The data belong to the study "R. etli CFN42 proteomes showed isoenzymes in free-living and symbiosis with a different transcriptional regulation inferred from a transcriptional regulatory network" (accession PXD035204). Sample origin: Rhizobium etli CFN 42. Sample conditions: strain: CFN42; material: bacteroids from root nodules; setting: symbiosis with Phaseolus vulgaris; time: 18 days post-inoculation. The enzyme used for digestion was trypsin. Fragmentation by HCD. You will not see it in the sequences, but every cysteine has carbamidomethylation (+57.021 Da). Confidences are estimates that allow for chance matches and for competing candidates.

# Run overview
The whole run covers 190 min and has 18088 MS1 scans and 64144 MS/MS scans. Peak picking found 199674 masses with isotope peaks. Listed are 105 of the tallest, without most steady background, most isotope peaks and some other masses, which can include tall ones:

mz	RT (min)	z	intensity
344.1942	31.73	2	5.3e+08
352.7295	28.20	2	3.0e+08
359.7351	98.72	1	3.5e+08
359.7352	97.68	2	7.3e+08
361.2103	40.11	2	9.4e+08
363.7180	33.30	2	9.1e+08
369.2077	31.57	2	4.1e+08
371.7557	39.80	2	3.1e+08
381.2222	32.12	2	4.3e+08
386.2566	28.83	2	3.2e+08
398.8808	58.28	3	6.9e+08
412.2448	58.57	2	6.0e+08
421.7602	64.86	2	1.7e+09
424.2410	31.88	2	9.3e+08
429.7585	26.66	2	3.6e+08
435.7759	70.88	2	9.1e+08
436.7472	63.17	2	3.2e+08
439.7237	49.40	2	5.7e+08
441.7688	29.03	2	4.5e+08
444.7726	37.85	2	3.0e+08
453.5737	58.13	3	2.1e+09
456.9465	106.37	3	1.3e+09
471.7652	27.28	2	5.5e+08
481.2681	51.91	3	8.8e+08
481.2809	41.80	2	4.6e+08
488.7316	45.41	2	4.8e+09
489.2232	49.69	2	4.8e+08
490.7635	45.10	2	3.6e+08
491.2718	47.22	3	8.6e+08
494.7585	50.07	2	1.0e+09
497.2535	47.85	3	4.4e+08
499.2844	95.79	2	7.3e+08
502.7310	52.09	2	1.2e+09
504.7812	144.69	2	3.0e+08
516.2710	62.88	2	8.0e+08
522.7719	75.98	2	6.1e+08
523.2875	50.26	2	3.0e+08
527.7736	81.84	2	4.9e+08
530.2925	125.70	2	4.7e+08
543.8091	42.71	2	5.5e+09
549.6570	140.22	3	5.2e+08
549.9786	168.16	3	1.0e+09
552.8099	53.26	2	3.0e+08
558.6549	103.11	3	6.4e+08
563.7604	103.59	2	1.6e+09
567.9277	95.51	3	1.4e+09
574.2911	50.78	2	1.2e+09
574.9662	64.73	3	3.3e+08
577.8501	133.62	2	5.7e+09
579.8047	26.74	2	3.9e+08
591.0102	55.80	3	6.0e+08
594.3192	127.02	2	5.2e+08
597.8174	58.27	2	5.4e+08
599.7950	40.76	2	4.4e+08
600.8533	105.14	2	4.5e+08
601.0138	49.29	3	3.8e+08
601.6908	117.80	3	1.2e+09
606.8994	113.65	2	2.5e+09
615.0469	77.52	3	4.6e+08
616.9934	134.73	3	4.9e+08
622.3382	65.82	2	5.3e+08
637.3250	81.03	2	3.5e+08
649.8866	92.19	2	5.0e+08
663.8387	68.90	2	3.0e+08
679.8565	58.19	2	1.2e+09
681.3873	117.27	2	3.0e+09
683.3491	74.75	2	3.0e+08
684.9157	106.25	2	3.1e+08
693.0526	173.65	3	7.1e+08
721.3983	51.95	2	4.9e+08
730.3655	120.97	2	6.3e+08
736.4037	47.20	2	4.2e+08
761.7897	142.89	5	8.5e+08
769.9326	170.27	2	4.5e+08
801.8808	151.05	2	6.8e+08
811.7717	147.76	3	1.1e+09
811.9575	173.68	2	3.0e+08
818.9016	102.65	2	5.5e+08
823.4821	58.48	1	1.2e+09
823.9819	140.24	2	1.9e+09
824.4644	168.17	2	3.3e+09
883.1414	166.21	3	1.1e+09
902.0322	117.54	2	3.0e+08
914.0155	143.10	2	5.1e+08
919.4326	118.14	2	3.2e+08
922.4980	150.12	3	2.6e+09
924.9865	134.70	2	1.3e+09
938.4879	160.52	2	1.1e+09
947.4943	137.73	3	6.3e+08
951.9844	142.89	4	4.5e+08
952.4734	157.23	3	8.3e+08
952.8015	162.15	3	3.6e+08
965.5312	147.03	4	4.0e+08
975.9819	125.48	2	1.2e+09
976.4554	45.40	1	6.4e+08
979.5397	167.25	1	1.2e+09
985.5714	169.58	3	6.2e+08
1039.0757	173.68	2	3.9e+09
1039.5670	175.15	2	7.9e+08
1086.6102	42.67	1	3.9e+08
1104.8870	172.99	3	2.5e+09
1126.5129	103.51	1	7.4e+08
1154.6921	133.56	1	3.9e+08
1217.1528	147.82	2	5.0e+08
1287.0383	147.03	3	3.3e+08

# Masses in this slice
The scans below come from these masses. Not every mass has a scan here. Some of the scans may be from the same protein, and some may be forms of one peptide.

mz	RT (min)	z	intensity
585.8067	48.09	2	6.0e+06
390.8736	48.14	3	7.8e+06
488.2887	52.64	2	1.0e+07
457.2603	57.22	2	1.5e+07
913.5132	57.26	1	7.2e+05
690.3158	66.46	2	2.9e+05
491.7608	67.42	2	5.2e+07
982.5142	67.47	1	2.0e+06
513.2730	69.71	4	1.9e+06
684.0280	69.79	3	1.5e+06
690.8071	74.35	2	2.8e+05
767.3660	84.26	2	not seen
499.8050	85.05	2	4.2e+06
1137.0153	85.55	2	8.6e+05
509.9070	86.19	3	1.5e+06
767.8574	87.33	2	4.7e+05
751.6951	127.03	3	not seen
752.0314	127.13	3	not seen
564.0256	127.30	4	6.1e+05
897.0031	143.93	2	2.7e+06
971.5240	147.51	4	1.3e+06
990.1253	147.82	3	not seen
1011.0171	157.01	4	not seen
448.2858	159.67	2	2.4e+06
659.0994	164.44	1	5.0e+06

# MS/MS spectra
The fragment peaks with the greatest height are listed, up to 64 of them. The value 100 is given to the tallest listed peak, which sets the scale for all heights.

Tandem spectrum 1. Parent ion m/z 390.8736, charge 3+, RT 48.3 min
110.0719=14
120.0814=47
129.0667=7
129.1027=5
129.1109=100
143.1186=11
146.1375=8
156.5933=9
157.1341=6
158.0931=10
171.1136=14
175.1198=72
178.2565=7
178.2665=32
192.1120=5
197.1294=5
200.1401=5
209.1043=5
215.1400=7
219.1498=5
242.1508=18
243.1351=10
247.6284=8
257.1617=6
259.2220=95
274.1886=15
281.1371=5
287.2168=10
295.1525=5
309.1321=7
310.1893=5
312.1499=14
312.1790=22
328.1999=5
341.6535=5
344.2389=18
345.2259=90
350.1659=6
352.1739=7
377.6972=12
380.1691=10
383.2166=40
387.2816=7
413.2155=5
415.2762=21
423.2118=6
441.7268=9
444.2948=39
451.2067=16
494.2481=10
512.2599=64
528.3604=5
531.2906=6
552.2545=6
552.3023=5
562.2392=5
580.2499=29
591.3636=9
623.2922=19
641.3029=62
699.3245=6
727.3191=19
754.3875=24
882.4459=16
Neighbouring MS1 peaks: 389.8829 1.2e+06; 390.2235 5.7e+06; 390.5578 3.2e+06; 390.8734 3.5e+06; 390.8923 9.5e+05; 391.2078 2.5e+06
Labelled peaks: 175.1198 y1 | 274.1886 y2 | 345.2259 y3 | 444.2948 y4 | 591.3636 y5 | 309.1321 b4 | 380.1691 b5 | 451.2067 b6 | 580.2499 b7 | 727.3191 b8 | 158.0931 y1-NH3 | 257.1617 y2-NH3 | 328.1999 y3-NH3 | 562.2392 b7-H2O | 281.1371 a4 | 352.1739 a5 | 423.2118 a6 | 552.2545 a7 | 699.3245 a8 | 110.0719 imm(H) | 120.0814 imm(F)
Likeliest peptide: GGGHAAEFVAVR, probability 99%
From: NH(3)-dependent NAD(+) synthetase (nadE-1, A0AAN1BE72)

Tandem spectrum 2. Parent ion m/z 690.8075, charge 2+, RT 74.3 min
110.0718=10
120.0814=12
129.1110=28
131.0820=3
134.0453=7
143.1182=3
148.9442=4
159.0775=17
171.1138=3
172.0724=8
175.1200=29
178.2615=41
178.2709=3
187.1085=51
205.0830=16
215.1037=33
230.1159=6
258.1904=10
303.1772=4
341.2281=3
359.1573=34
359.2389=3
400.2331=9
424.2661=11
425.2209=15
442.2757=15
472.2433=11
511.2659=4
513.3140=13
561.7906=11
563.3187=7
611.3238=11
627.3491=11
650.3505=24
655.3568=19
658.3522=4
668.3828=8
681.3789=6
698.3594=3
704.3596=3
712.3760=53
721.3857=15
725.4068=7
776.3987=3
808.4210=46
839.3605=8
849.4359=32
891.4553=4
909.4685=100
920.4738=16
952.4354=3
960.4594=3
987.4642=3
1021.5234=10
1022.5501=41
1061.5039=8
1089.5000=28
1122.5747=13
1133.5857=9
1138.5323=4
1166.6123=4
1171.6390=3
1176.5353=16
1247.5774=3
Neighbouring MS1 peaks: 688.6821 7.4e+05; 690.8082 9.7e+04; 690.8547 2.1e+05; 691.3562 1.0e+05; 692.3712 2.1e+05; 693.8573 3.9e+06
Labelled peaks: 134.0453 y1 | 205.0830 y2 | 839.3605 y7 | 952.4354 y8 | 172.0724 b2 | 698.3594 b6 | 960.4594 b8 | 1089.5000 b9 | 1176.5353 b10 | 1247.5774 b11 | 1061.5039 a9 | 120.0814 imm(F)
Likeliest peptide: GNEQLRDFESAN(deam), probability 80%; or something unlisted, probability 20%
From: sn-glycerol-3-phosphate-binding periplasmic protein UgpB (ugpBc, Q2K1C6), if the peptide is right

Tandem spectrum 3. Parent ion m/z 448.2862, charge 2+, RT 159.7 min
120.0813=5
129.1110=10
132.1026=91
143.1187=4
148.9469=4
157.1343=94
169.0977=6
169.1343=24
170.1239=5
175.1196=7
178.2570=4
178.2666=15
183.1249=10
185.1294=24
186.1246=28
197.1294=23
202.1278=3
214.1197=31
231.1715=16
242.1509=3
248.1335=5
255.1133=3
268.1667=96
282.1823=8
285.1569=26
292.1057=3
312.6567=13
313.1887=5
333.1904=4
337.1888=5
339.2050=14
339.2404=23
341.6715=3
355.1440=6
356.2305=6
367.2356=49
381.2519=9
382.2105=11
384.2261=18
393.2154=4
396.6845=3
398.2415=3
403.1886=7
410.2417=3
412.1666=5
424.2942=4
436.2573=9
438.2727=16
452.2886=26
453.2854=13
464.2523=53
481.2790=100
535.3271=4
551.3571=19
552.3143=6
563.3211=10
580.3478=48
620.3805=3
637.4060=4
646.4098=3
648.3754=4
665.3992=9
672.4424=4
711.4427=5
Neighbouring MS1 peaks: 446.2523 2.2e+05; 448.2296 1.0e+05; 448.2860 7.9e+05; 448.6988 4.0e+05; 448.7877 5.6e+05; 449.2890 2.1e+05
Labelled peaks: 132.1026 y1 | 231.1715 y2 | 711.4427 y7 | 185.1294 b2 | 282.1823 b3 | 381.2519 b4 | 452.2886 b5 | 551.3571 b6 | 665.3992 b7 | 648.3754 b7-NH3 | 157.1343 a2 | 424.2942 a5 | 637.4060 a7 | 268.1667 PVA internal | 285.1569 AVN internal | 313.1887 VNV internal | 367.2356 PVAV internal | 384.2261 VAVN internal | 481.2790 PVAVN internal | 580.3478 PVAVNV internal
Likeliest peptide: ALPVAVNVL, probability 95%
From: NH(3)-dependent NAD(+) synthetase (nadE-1, A0AAN1BE72)

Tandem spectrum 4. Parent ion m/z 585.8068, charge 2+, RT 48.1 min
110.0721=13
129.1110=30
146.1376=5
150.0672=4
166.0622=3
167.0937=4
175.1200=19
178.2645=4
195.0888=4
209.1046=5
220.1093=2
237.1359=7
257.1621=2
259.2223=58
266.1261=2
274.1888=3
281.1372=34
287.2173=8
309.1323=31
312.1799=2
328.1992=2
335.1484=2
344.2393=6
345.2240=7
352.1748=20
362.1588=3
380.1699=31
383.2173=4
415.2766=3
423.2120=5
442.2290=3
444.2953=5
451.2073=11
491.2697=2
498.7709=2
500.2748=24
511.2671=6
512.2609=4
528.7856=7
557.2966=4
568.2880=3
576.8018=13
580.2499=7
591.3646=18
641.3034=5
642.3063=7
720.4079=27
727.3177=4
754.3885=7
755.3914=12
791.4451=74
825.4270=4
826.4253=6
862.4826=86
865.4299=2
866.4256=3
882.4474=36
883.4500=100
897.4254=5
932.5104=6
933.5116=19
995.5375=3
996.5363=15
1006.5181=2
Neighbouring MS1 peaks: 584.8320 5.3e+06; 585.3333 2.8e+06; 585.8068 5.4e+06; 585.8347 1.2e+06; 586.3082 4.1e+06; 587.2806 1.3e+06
The same neutral mass as scan 1, at another charge and at about the same time. Recurring here: scan 1's b6, b7, b8, y1, y2, y3, y4 and y5.
Labelled peaks: 175.1200 y1 | 274.1888 y2 | 345.2240 y3 | 444.2953 y4 | 591.3646 y5 | 720.4079 y6 | 791.4451 y7 | 862.4826 y8 | 500.2748 y9(2+) | 528.7856 y10(2+) | 557.2966 y11(2+) | 309.1323 b4 | 380.1699 b5 | 451.2073 b6 | 580.2499 b7 | 727.3177 b8 | 897.4254 b10 | 257.1621 y2-NH3 | 328.1992 y3-NH3 | 491.2697 y9-H2O(2+) | 362.1588 b5-H2O | 281.1372 a4 | 352.1748 a5 | 423.2120 a6 | 576.8018 p-H2O(2+) | 167.0937 GH-CO internal | 195.0888 GH internal | 209.1046 HA internal | 266.1261 GHA internal | 110.0721 imm(H)
Likeliest peptide: GGGHAAEFVAVR, probability 99%
From: NH(3)-dependent NAD(+) synthetase (nadE-1, A0AAN1BE72)

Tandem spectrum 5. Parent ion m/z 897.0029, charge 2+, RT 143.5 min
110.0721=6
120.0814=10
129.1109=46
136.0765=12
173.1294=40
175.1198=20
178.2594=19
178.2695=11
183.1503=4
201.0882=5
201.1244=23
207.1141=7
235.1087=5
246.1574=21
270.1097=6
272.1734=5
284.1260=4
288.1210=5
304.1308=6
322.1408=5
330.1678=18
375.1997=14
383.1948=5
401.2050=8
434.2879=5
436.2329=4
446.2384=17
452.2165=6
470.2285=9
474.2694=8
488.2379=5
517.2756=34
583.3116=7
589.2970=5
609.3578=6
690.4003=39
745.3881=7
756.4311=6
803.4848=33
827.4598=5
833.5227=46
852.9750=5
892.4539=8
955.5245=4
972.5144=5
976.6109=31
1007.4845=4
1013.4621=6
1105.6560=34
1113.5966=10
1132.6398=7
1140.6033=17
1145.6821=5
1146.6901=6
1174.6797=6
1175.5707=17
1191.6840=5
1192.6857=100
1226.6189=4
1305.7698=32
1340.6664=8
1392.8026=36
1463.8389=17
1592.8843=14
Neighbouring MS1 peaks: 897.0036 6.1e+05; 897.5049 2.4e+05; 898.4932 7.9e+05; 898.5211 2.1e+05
Labelled peaks: nothing assigned
Likeliest peptide: none found

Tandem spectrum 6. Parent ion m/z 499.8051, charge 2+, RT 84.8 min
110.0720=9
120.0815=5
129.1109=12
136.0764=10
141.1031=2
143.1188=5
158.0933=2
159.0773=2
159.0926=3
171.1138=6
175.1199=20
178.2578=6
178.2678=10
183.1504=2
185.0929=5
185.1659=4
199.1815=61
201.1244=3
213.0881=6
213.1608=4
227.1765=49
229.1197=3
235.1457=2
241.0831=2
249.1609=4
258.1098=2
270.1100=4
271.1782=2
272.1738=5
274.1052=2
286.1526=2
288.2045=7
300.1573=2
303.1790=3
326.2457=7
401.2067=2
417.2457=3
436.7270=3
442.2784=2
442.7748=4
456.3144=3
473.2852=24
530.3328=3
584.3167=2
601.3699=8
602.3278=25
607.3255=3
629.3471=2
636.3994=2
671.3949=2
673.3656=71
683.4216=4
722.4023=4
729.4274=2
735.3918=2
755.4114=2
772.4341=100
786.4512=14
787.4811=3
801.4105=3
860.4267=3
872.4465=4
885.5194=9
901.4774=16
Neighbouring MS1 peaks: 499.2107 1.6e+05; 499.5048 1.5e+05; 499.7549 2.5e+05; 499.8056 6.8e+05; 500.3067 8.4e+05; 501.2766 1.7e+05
Labelled peaks: 175.1199 y1 | 303.1790 y2 | 473.2852 y4 | 602.3278 y5 | 673.3656 y6 | 772.4341 y7 | 885.5194 y8 | 227.1765 b2 | 326.2457 b3 | 158.0933 y1-NH3 | 286.1526 y2-NH3 | 584.3167 y5-H2O | 755.4114 y7-NH3 | 199.1815 a2 | 143.1188 VA-CO internal | 171.1138 VA internal | 185.1659 LV-CO internal | 213.1608 LV internal | 258.1098 AEG internal | 300.1573 VAE internal
Likeliest peptide: LLVAEGLQR, probability 99%
From: Hypothetical conserved protein (RHE_CH01909, Q2K8Z1)

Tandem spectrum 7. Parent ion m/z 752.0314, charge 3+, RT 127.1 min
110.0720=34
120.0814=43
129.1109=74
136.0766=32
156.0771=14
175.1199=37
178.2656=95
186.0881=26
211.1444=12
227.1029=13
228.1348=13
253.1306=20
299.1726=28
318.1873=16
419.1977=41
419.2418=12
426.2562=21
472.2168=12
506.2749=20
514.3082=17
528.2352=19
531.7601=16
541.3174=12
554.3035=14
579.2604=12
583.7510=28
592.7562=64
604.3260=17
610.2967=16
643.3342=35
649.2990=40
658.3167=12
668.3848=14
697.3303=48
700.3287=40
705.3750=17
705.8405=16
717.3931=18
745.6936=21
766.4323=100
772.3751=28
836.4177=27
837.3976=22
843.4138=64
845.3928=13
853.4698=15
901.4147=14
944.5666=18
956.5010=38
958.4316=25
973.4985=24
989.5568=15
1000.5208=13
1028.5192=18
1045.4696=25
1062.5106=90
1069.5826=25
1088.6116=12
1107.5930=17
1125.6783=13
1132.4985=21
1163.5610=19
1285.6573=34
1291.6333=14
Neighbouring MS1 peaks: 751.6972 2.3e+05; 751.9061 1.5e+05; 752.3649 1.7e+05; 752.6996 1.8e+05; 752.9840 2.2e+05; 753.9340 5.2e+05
Labelled peaks: 175.1199 y1 | 419.2418 y3 | 506.2749 y4 | 643.3342 y5 | 772.3751 y6 | 843.4138 y7 | 956.5010 y8 | 1069.5826 y9 | 1285.6573 y11 | 472.2168 b4 | 700.3287 b6 | 419.1977 b7(2+) | 528.2352 b9(2+) | 592.7562 b10(2+) | 649.2990 b11(2+) | 705.8405 b12(2+) | 583.7510 b10-H2O(2+) | 697.3303 b12-NH3(2+) | 745.6936 p-H2O(3+) | 110.0720 imm(H) | 120.0814 imm(F)
Likeliest peptide: ERADVEHMSELLAEHSPFR via the M+1 peak, probability 99%
From: Hypothetical conserved protein (RHE_CH01909, Q2K8Z1)

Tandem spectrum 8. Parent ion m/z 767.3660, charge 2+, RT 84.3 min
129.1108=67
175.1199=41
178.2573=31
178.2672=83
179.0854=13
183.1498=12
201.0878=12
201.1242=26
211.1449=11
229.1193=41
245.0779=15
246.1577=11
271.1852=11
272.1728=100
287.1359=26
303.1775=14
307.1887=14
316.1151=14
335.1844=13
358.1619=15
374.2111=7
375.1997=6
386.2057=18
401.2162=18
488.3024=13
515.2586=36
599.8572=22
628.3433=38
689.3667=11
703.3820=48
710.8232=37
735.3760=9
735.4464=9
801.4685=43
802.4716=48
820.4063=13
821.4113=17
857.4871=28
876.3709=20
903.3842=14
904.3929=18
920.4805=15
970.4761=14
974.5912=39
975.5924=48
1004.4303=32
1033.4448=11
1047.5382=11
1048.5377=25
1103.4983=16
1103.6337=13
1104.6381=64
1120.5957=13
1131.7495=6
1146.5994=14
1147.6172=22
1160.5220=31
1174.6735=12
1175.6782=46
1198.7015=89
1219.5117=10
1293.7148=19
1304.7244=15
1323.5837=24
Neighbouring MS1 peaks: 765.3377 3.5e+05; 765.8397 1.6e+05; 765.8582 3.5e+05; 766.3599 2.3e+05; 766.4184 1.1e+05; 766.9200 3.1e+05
Labelled peaks: 175.1199 y1 | 375.1997 y3 | 876.3709 y8 | 1004.4303 y9 | 1103.4983 y10 | 1160.5220 y11 | 1323.5837 y12 | 710.8232 y13(2+) | 211.1449 b2 | 374.2111 b3 | 287.1359 y2-NH3 | 183.1498 a2
Likeliest peptide: LPYGVQADEADAER, probability 99%
From: NH(3)-dependent NAD(+) synthetase (nadE-1, A0AAN1BE72)

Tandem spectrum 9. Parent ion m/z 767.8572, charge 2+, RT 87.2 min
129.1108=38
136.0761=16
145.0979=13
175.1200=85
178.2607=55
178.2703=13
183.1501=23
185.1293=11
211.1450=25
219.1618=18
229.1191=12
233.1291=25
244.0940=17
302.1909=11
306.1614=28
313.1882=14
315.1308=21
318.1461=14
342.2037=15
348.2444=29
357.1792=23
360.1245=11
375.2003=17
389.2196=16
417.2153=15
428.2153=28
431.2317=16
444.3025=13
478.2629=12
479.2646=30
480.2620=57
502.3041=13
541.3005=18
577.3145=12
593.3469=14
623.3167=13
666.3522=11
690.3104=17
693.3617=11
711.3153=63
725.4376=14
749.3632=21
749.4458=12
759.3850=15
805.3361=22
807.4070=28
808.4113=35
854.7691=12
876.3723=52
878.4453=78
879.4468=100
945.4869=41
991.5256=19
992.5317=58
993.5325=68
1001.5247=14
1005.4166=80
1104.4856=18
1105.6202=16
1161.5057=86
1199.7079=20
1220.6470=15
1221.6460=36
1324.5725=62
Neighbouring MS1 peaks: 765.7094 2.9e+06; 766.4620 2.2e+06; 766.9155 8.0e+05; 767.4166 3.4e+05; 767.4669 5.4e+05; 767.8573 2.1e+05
Against scan 8, the neutral mass is about 0.98 Da heavier. Recurring here: scan 8's b2, y1, y3 and y8. Shifted by that mass, divided by the ion's charge: scan 8's y9 to 1005.4166, y10 to 1104.4856, y11 to 1161.5057, y12 to 1324.5725, y13(2+) to 711.3153.
Labelled peaks: 175.1200 y1 | 375.2003 y3 | 690.3104 y6 | 805.3361 y7 | 876.3723 y8 | 1005.4166 y9 | 1104.4856 y10 | 1161.5057 y11 | 1324.5725 y12 | 711.3153 y13(2+) | 211.1450 b2 | 431.2317 b4 | 183.1501 a2 | 318.1461 PYG internal | 357.1792 GVQ(deam)A internal | 417.2153 PYGV internal | 136.0761 imm(Y)
Likeliest peptide: LPYGVQ(deam)ADEADAER, probability 99%
From: NH(3)-dependent NAD(+) synthetase (nadE-1, A0AAN1BE72)

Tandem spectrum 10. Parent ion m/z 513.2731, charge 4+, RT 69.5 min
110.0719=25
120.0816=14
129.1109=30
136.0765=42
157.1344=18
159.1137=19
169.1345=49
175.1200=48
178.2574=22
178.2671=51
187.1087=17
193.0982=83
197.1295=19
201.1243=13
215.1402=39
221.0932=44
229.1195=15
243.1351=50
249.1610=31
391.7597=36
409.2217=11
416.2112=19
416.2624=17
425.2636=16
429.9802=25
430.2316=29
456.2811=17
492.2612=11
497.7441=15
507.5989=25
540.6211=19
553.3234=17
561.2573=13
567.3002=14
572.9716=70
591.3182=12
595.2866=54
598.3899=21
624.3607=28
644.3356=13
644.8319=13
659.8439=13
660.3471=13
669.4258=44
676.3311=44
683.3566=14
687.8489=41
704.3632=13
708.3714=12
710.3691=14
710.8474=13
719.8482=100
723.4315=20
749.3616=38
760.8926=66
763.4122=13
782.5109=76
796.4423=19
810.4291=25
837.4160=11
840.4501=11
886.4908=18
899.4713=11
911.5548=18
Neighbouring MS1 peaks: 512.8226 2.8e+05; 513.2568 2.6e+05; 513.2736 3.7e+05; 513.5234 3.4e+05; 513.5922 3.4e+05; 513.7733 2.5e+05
Labelled peaks: 175.1200 y1 | 416.2624 y4 | 553.3234 y5 | 624.3607 y6 | 723.4315 y7 | 886.4908 y8 | 591.3182 y11(2+) | 659.8439 y12(2+) | 710.3691 y13(2+) | 760.8926 y14(2+) | 507.5989 y14(3+) | 810.4291 y15(2+) | 540.6211 y15(3+) | 572.9716 y16(3+) | 429.9802 y16(4+) | 221.0932 b2 | 193.0982 a2 | 110.0719 imm(H) | 136.0765 imm(Y) | 430.2316 y16(4+) 13C | 660.3471 y12(2+) 13C
Likeliest peptide: GYLPVTTHSAHYVAHAGLR, probability 99%
From: Hypothetical conserved protein (RHE_CH01909, Q2K8Z1)

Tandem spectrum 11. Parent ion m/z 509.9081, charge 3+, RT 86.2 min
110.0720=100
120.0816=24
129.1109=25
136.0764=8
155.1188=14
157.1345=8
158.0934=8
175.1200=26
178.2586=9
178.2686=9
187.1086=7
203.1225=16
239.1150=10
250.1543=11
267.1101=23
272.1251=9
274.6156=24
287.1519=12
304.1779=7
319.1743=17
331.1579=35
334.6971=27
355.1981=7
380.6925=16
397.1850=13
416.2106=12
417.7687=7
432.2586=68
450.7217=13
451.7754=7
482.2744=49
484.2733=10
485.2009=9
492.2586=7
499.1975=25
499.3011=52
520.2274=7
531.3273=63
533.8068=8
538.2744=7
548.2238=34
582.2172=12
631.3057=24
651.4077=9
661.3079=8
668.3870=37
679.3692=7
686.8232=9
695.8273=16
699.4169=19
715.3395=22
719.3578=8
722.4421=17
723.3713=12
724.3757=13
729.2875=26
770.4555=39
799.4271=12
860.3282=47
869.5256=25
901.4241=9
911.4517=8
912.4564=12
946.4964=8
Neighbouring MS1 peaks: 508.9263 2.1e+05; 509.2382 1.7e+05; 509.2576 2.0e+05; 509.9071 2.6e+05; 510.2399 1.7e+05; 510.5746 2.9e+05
Labelled peaks: 175.1200 y1 | 319.1743 y3 | 432.2586 y4 | 531.3273 y5 | 668.3870 y6 | 334.6971 y6(2+) | 799.4271 y7 | 946.4964 y8 | 538.2744 y9(2+) | 631.3057 y11(2+) | 695.8273 y12(2+) | 267.1101 b2 | 582.2172 b5 | 729.2875 b6 | 860.3282 b7 | 499.1975 b8(2+) | 158.0934 y1-NH3 | 686.8232 y12-H2O(2+) | 239.1150 a2 | 110.0720 imm(H) | 120.0816 imm(F)
Likeliest peptide: HEGEEFMHVLSGR, probability 99%
From: Probable transcriptional regulator protein, MerR family (RHE_CH00094, Q2KE16)

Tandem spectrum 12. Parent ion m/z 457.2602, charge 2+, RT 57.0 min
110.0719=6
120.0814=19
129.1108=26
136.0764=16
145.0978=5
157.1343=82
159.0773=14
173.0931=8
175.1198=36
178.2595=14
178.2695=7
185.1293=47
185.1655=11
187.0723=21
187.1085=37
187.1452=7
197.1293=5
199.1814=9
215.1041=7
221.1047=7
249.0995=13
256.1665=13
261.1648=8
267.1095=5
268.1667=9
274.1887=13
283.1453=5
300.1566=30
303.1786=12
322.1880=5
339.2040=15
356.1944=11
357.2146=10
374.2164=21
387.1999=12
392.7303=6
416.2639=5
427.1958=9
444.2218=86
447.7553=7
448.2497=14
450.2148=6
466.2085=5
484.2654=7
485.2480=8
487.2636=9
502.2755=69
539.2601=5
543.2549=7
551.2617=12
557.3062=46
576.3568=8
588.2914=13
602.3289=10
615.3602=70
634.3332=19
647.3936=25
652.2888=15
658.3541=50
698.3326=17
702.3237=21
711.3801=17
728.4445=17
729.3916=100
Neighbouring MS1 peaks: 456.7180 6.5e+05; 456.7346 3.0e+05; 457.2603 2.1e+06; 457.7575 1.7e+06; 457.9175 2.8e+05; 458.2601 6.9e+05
Labelled peaks: 175.1198 y1 | 387.1999 y3 | 444.2218 y4 | 557.3062 y5 | 658.3541 y6 | 729.3916 y7 | 185.1293 b2 | 256.1665 b3 | 357.2146 b4 | 427.1958 y4-NH3 | 711.3801 y7-H2O | 356.1944 y7-H2O(2+) | 339.2040 b4-H2O | 157.1343 a2 | 145.0978 AT-CO internal | 173.0931 AT internal | 268.1667 IGP internal
Likeliest peptide: ALATIGPDR, probability 99%
From: NH(3)-dependent NAD(+) synthetase (nadE-1, A0AAN1BE72)

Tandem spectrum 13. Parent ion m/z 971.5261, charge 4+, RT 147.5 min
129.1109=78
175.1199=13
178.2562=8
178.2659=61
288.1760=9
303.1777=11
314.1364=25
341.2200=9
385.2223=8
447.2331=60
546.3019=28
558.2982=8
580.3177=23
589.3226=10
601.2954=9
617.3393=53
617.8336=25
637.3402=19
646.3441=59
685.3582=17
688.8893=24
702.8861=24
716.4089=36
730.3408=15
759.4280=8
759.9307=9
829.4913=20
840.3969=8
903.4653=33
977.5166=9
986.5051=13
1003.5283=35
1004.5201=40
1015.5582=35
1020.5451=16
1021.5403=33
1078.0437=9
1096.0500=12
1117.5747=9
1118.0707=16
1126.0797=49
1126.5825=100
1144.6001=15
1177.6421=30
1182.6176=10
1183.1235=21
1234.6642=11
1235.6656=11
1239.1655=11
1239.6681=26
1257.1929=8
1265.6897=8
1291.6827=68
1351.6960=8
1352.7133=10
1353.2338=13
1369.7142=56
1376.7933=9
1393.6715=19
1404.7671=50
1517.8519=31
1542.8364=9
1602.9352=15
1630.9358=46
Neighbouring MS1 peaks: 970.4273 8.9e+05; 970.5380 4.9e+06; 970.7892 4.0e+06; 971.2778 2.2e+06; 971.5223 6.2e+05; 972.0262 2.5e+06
Labelled peaks: nothing assigned
Likeliest peptide: unassigned

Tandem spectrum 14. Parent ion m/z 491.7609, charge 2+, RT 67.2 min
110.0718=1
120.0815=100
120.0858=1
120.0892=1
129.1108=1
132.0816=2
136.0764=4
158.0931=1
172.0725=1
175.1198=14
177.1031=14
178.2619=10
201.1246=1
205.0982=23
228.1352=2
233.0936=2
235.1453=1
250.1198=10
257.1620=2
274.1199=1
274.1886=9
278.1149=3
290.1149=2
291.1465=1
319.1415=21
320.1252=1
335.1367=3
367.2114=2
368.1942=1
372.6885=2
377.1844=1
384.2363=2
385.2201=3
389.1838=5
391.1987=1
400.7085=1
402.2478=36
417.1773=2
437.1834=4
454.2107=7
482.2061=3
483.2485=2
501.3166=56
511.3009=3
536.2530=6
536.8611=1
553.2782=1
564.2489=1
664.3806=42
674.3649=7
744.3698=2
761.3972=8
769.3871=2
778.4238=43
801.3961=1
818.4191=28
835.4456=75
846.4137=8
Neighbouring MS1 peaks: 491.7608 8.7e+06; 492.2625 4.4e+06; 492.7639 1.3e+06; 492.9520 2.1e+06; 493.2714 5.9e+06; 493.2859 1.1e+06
Labelled peaks: 175.1198 y1 | 274.1886 y2 | 402.2478 y3 | 501.3166 y4 | 664.3806 y5 | 778.4238 y6 | 835.4456 y7 | 205.0982 b2 | 319.1415 b3 | 482.2061 b4 | 158.0931 y1-NH3 | 257.1620 y2-NH3 | 384.2363 y3-H2O | 385.2201 y3-NH3 | 761.3972 y6-NH3 | 818.4191 y7-NH3 | 564.2489 b5-NH3 | 177.1031 a2 | 291.1465 a3 | 454.2107 a4 | 483.2485 p-NH3(2+) | 172.0725 GN internal | 228.1352 VQ internal | 250.1198 NY-CO internal | 278.1149 NY internal | 335.1367 GNY internal | 377.1844 NYV internal | 391.1987 YVQ internal | 120.0815 imm(F) | 136.0764 imm(Y)
Likeliest peptide: FGNYVQVR, probability 99%
From: sn-glycerol-3-phosphate-binding periplasmic protein UgpB (ugpBc, Q2K1C6)

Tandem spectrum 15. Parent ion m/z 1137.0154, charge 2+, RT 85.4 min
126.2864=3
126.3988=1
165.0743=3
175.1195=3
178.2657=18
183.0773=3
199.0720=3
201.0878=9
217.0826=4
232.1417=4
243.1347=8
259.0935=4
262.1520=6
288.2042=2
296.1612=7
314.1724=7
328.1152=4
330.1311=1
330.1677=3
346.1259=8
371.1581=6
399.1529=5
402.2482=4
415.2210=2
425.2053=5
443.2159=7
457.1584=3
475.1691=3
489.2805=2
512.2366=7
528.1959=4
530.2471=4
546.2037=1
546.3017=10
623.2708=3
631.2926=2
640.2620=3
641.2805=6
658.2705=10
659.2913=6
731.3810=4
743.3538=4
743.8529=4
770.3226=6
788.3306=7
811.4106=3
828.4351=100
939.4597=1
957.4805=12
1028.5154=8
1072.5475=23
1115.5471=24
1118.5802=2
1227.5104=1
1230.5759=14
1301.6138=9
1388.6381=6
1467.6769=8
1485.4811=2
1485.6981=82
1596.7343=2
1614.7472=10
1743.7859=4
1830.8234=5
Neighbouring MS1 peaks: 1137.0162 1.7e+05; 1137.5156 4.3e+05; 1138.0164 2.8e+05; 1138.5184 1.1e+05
Labelled peaks: 175.1195 y1 | 232.1417 y2 | 402.2482 y4 | 489.2805 y5 | 546.3017 y6 | 731.3810 y8 | 828.4351 y9 | 957.4805 y10 | 1028.5154 y11 | 1115.5471 y12 | 1230.5759 y13 | 1301.6138 y14 | 1388.6381 y15 | 1485.6981 y16 | 743.3538 y16(2+) | 1614.7472 y17 | 1743.7859 y18 | 1830.8234 y19 | 201.0878 b2 | 314.1724 b3 | 443.2159 b4 | 530.2471 b5 | 659.2913 b6 | 788.3306 b7 | 811.4106 y9-NH3 | 939.4597 y10-H2O | 1467.6769 y16-H2O | 1596.7343 y17-H2O | 183.0773 b2-H2O | 296.1612 b3-H2O | 425.2053 b4-H2O | 512.2366 b5-H2O | 641.2805 b6-H2O | 770.3226 b7-H2O | 1227.5104 b12-H2O | 415.2210 a4 | 631.2926 a6 | 199.0720 ES-H2O internal | 217.0826 ES internal | 243.1347 LE internal | 259.0935 EE internal | 328.1152 ESE-H2O internal | 330.1677 LES internal | 346.1259 ESE internal | 371.1581 PSAD internal | 475.1691 ESEE internal | 743.8529 y16(2+) 13C
Likeliest peptide: EALESEEPSADSAEPGQGSGLGR, probability 99%
From: Probable transcriptional regulator protein, MerR family (RHE_CH00094, Q2KE16)

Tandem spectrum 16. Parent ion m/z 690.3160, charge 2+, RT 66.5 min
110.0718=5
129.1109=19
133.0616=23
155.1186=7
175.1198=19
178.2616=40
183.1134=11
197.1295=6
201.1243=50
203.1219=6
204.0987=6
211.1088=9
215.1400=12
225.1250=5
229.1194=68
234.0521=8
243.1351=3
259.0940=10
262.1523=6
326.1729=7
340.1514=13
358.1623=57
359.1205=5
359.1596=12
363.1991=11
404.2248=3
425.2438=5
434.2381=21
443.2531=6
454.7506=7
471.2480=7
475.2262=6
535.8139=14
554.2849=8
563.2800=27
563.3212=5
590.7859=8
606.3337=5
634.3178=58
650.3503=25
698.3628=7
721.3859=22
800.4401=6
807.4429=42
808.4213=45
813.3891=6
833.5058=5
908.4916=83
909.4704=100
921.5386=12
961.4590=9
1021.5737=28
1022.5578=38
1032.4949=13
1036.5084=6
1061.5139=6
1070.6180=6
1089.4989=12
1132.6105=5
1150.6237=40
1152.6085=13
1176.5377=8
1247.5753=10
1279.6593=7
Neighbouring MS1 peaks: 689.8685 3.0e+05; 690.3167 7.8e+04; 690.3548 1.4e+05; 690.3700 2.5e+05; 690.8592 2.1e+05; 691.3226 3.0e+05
Labelled peaks: 133.0616 y1 | 204.0987 y2 | 698.3628 b6 | 813.3891 b7 | 1089.4989 b9 | 1176.5377 b10 | 1247.5753 b11 | 1061.5139 y9-H2O
Likeliest peptide: GNEQLRDFESAN, probability 90%
From: sn-glycerol-3-phosphate-binding periplasmic protein UgpB (ugpBc, Q2K1C6)

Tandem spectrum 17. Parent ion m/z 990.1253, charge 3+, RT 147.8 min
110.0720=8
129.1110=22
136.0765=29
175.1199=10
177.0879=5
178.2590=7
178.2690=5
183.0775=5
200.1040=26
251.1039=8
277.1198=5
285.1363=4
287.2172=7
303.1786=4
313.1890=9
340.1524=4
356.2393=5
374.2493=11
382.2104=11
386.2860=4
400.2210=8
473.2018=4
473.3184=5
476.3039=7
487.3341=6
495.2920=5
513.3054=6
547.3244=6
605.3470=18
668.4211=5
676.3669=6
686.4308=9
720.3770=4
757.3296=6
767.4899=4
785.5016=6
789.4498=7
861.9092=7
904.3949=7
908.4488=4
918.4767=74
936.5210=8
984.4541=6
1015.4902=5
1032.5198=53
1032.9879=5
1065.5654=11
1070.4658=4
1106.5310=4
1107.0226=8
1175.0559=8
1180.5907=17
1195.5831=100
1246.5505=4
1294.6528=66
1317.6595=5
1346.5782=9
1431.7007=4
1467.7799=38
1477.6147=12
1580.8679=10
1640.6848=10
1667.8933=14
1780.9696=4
Labelled peaks: 175.1199 y1 | 547.3244 y5 | 676.3669 y6 | 789.4498 y7 | 936.5210 y8 | 1065.5654 y9 | 1180.5907 y10 | 1317.6595 y11 | 1431.7007 y12 | 861.9092 y15(2+) | 1032.9879 y18(2+) | 1106.5310 y19(2+) | 1175.0559 y20(2+) | 473.2018 b4 | 757.3296 b6 | 904.3949 b7 | 1246.5505 b10 | 984.4541 p-NH3(3+) | 110.0720 imm(H) | 136.0765 imm(Y)
Likeliest peptide: TDQQFHFINDGYANHDEFLETLASR, probability 99%
From: Hypothetical conserved protein (RHE_CH01909, Q2K8Z1)

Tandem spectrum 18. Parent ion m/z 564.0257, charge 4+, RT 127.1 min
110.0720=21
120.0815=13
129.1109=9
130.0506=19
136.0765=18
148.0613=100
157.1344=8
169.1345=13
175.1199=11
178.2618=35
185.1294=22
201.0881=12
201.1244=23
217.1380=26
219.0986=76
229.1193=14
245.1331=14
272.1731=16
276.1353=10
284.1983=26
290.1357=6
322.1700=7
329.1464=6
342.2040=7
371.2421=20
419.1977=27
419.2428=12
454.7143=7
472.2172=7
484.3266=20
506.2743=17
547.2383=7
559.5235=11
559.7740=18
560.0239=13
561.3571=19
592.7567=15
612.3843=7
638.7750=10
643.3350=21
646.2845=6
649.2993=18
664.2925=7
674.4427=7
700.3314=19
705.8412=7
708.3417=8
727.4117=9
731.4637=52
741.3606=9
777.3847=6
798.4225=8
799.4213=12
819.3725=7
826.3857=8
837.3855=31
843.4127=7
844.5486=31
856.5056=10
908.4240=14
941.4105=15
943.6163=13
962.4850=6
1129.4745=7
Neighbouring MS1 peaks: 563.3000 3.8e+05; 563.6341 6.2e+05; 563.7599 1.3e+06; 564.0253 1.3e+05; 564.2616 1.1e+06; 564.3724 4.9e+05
Labelled peaks: 175.1199 y1 | 419.2428 y3 | 506.2743 y4 | 643.3350 y5 | 322.1700 y5(2+) | 843.4127 y7 | 777.3847 y13(2+) | 472.2172 b4 | 700.3314 b6 | 837.3855 b7 | 419.1977 b7(2+) | 592.7567 b10(2+) | 649.2993 b11(2+) | 705.8412 b12(2+) | 741.3606 b13(2+) | 826.3857 y7-NH3 | 819.3725 b7-H2O | 559.5235 p-H2O(4+) | 559.7740 p-NH3(4+) | 110.0720 imm(H) | 120.0815 imm(F) | 560.0239 p-NH3(4+) 13C
Likeliest peptide: ERADVEHMSELLAEHSPFR, probability 99%
From: Hypothetical conserved protein (RHE_CH01909, Q2K8Z1)
Probably mixed in: LMSTFQEAAE, 2+, precursor 563.76. Ions: 148.0613 y1 | 219.0986 y2 | 245.1331 b2 | 290.1357 y3 | 547.2383 y5 | 708.3417 b6 | 908.4240 b8

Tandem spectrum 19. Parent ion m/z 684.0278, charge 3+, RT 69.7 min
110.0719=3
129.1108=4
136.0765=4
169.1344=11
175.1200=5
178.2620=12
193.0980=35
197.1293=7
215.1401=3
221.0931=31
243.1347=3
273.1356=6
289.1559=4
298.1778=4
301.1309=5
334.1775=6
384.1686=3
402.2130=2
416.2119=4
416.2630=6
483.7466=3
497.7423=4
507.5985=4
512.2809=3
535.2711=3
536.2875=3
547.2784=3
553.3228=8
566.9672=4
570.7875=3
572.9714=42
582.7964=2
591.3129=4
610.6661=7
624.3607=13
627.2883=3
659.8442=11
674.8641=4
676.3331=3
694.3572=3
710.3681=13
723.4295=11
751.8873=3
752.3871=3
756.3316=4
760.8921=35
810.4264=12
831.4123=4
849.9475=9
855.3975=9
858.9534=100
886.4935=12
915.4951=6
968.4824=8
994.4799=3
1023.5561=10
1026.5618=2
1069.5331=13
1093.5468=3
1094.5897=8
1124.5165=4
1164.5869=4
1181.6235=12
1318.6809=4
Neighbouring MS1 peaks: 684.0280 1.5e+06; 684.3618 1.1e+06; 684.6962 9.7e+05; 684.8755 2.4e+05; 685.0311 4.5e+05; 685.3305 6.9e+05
Same neutral mass as scan 10, at another charge and at about the same time. The peaks in common include that scan's y7, y8, y11(2+), y12(2+), y13(2+), y14(2+), y15(2+) and y16(3+).
Labelled peaks: 175.1200 y1 | 416.2630 y4 | 553.3228 y5 | 624.3607 y6 | 723.4295 y7 | 886.4935 y8 | 1023.5561 y9 | 512.2809 y9(2+) | 1094.5897 y10 | 1181.6235 y11 | 591.3129 y11(2+) | 1318.6809 y12 | 659.8442 y12(2+) | 710.3681 y13(2+) | 760.8921 y14(2+) | 810.4264 y15(2+) | 858.9534 y16(2+) | 572.9714 y16(3+) | 915.4951 y17(2+) | 610.6661 y17(3+) | 221.0931 b2 | 334.1775 b3 | 1164.5869 b11 | 582.7964 b11(2+) | 751.8873 y14-H2O(2+) | 849.9475 y16-H2O(2+) | 193.0980 a2 | 169.1344 PV-CO internal | 197.1293 PV internal | 273.1356 HY-CO internal | 298.1778 PVT internal | 301.1309 HY internal | 536.2875 PVTTH internal | 110.0719 imm(H) | 136.0765 imm(Y) | 752.3871 y14-H2O(2+) 13C
Likeliest peptide: GYLPVTTHSAHYVAHAGLR, probability 99%
From: Hypothetical conserved protein (RHE_CH01909, Q2K8Z1)

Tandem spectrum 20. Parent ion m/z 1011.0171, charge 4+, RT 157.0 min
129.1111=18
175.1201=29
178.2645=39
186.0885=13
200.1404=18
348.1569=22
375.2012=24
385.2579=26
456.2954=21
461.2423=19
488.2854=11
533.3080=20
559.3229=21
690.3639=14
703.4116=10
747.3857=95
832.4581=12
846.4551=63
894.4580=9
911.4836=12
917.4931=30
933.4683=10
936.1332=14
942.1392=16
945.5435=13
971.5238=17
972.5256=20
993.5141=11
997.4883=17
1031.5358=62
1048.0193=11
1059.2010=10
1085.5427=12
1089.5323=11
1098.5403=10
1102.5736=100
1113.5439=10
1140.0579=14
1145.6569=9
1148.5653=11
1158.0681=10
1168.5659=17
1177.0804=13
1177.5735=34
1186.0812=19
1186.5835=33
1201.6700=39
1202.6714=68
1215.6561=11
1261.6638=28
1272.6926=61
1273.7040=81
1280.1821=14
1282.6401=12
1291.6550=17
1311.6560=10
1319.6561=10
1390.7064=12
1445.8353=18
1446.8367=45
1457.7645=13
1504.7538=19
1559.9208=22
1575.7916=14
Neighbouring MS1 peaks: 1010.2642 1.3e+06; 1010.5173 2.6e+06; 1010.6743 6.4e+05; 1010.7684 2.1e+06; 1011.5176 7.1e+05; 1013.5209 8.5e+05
Labelled peaks: nothing assigned
Likeliest peptide: none found

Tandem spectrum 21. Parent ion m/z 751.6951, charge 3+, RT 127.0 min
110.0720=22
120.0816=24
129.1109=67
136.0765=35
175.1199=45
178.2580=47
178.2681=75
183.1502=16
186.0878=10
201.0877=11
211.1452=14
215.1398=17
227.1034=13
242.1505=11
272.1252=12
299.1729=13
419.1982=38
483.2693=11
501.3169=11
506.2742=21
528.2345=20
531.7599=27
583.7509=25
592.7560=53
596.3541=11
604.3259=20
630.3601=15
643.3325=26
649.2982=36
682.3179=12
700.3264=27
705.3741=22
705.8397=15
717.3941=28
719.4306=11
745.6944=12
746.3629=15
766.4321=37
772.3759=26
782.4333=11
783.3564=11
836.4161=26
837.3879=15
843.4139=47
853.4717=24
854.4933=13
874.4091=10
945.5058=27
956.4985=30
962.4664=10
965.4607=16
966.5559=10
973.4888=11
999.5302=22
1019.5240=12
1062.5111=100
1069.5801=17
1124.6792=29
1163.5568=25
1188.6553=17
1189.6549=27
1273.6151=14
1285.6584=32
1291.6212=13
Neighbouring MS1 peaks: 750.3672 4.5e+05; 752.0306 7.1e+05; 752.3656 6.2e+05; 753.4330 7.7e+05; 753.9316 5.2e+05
The same neutral mass as scan 18, in a different charge state and at about the same time. Shared peaks include that scan's b7(2+), b10(2+), b11(2+), b12(2+), y1, y4, y5 and y7.
Labelled peaks: 175.1199 y1 | 506.2742 y4 | 643.3325 y5 | 772.3759 y6 | 843.4139 y7 | 956.4985 y8 | 1069.5801 y9 | 1285.6584 y11 | 700.3264 b6 | 837.3879 b7 | 419.1982 b7(2+) | 528.2345 b9(2+) | 592.7560 b10(2+) | 649.2982 b11(2+) | 705.8397 b12(2+) | 874.4091 b15(2+) | 682.3179 b6-H2O | 583.7509 b10-H2O(2+) | 745.6944 p-H2O(3+) | 201.0877 AE internal | 110.0720 imm(H) | 120.0816 imm(F)
Likeliest peptide: ERADVEHMSELLAEHSPFR, probability 98%
From: Hypothetical conserved protein (RHE_CH01909, Q2K8Z1)

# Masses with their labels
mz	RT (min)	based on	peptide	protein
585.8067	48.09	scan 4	GGGHAAEFVAVR	nadE-1
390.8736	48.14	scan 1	GGGHAAEFVAVR	nadE-1
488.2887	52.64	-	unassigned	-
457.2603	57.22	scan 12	ALATIGPDR	nadE-1
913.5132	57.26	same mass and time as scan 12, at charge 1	ALATIGPDR	nadE-1
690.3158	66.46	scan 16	GNEQLRDFESAN	ugpBc
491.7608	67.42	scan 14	FGNYVQVR	ugpBc
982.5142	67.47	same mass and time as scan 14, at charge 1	FGNYVQVR	ugpBc
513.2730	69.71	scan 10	GYLPVTTHSAHYVAHAGLR	Hypothetical conserved protein (Q2K8Z1)
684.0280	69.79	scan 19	GYLPVTTHSAHYVAHAGLR	Hypothetical conserved protein (Q2K8Z1)
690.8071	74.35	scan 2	GNEQLRDFESAN(deam) (uncertain)	ugpBc, if the peptide is right
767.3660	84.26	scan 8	LPYGVQADEADAER	nadE-1
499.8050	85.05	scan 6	LLVAEGLQR	Hypothetical conserved protein (Q2K8Z1)
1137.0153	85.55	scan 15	EALESEEPSADSAEPGQGSGLGR	Probable transcriptional regulator protein, MerR family (Q2KE16)
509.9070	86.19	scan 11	HEGEEFMHVLSGR	Probable transcriptional regulator protein, MerR family (Q2KE16)
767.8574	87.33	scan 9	LPYGVQ(deam)ADEADAER	nadE-1
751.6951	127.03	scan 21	ERADVEHMSELLAEHSPFR	Hypothetical conserved protein (Q2K8Z1)
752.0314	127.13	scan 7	ERADVEHMSELLAEHSPFR via the M+1 peak	Hypothetical conserved protein (Q2K8Z1)
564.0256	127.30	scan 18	ERADVEHMSELLAEHSPFR	Hypothetical conserved protein (Q2K8Z1)
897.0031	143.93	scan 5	unassigned	-
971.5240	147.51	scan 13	unassigned	-
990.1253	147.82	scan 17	TDQQFHFINDGYANHDEFLETLASR	Hypothetical conserved protein (Q2K8Z1)
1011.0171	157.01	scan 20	unassigned	-
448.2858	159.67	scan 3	ALPVAVNVL	nadE-1
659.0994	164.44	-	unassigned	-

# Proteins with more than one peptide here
- Scans 1, 3, 4, 8, 9 and 12: 4 peptides of NH(3)-dependent NAD(+) synthetase (nadE-1, A0AAN1BE72). These scans cover residues 72-106 and 269-277 of its 277 residues.
- Scans 6, 7, 10, 17, 18, 19 and 21: 4 peptides of Hypothetical conserved protein (RHE_CH01909, Q2K8Z1). These scans cover residues 125-133, 178-202, 342-360 and 370-388 of its 396 residues.
- Scans 11 and 15: 2 peptides of Probable transcriptional regulator protein, MerR family (RHE_CH00094, Q2KE16). These scans cover residues 73-95 and 209-221 of its 269 residues.
- Scans 14 and 16: 2 peptides of sn-glycerol-3-phosphate-binding periplasmic protein UgpB (ugpBc, Q2K1C6). These scans cover residues 394-401 and 429-440 of its 440 residues. Scan 2 may belong here too.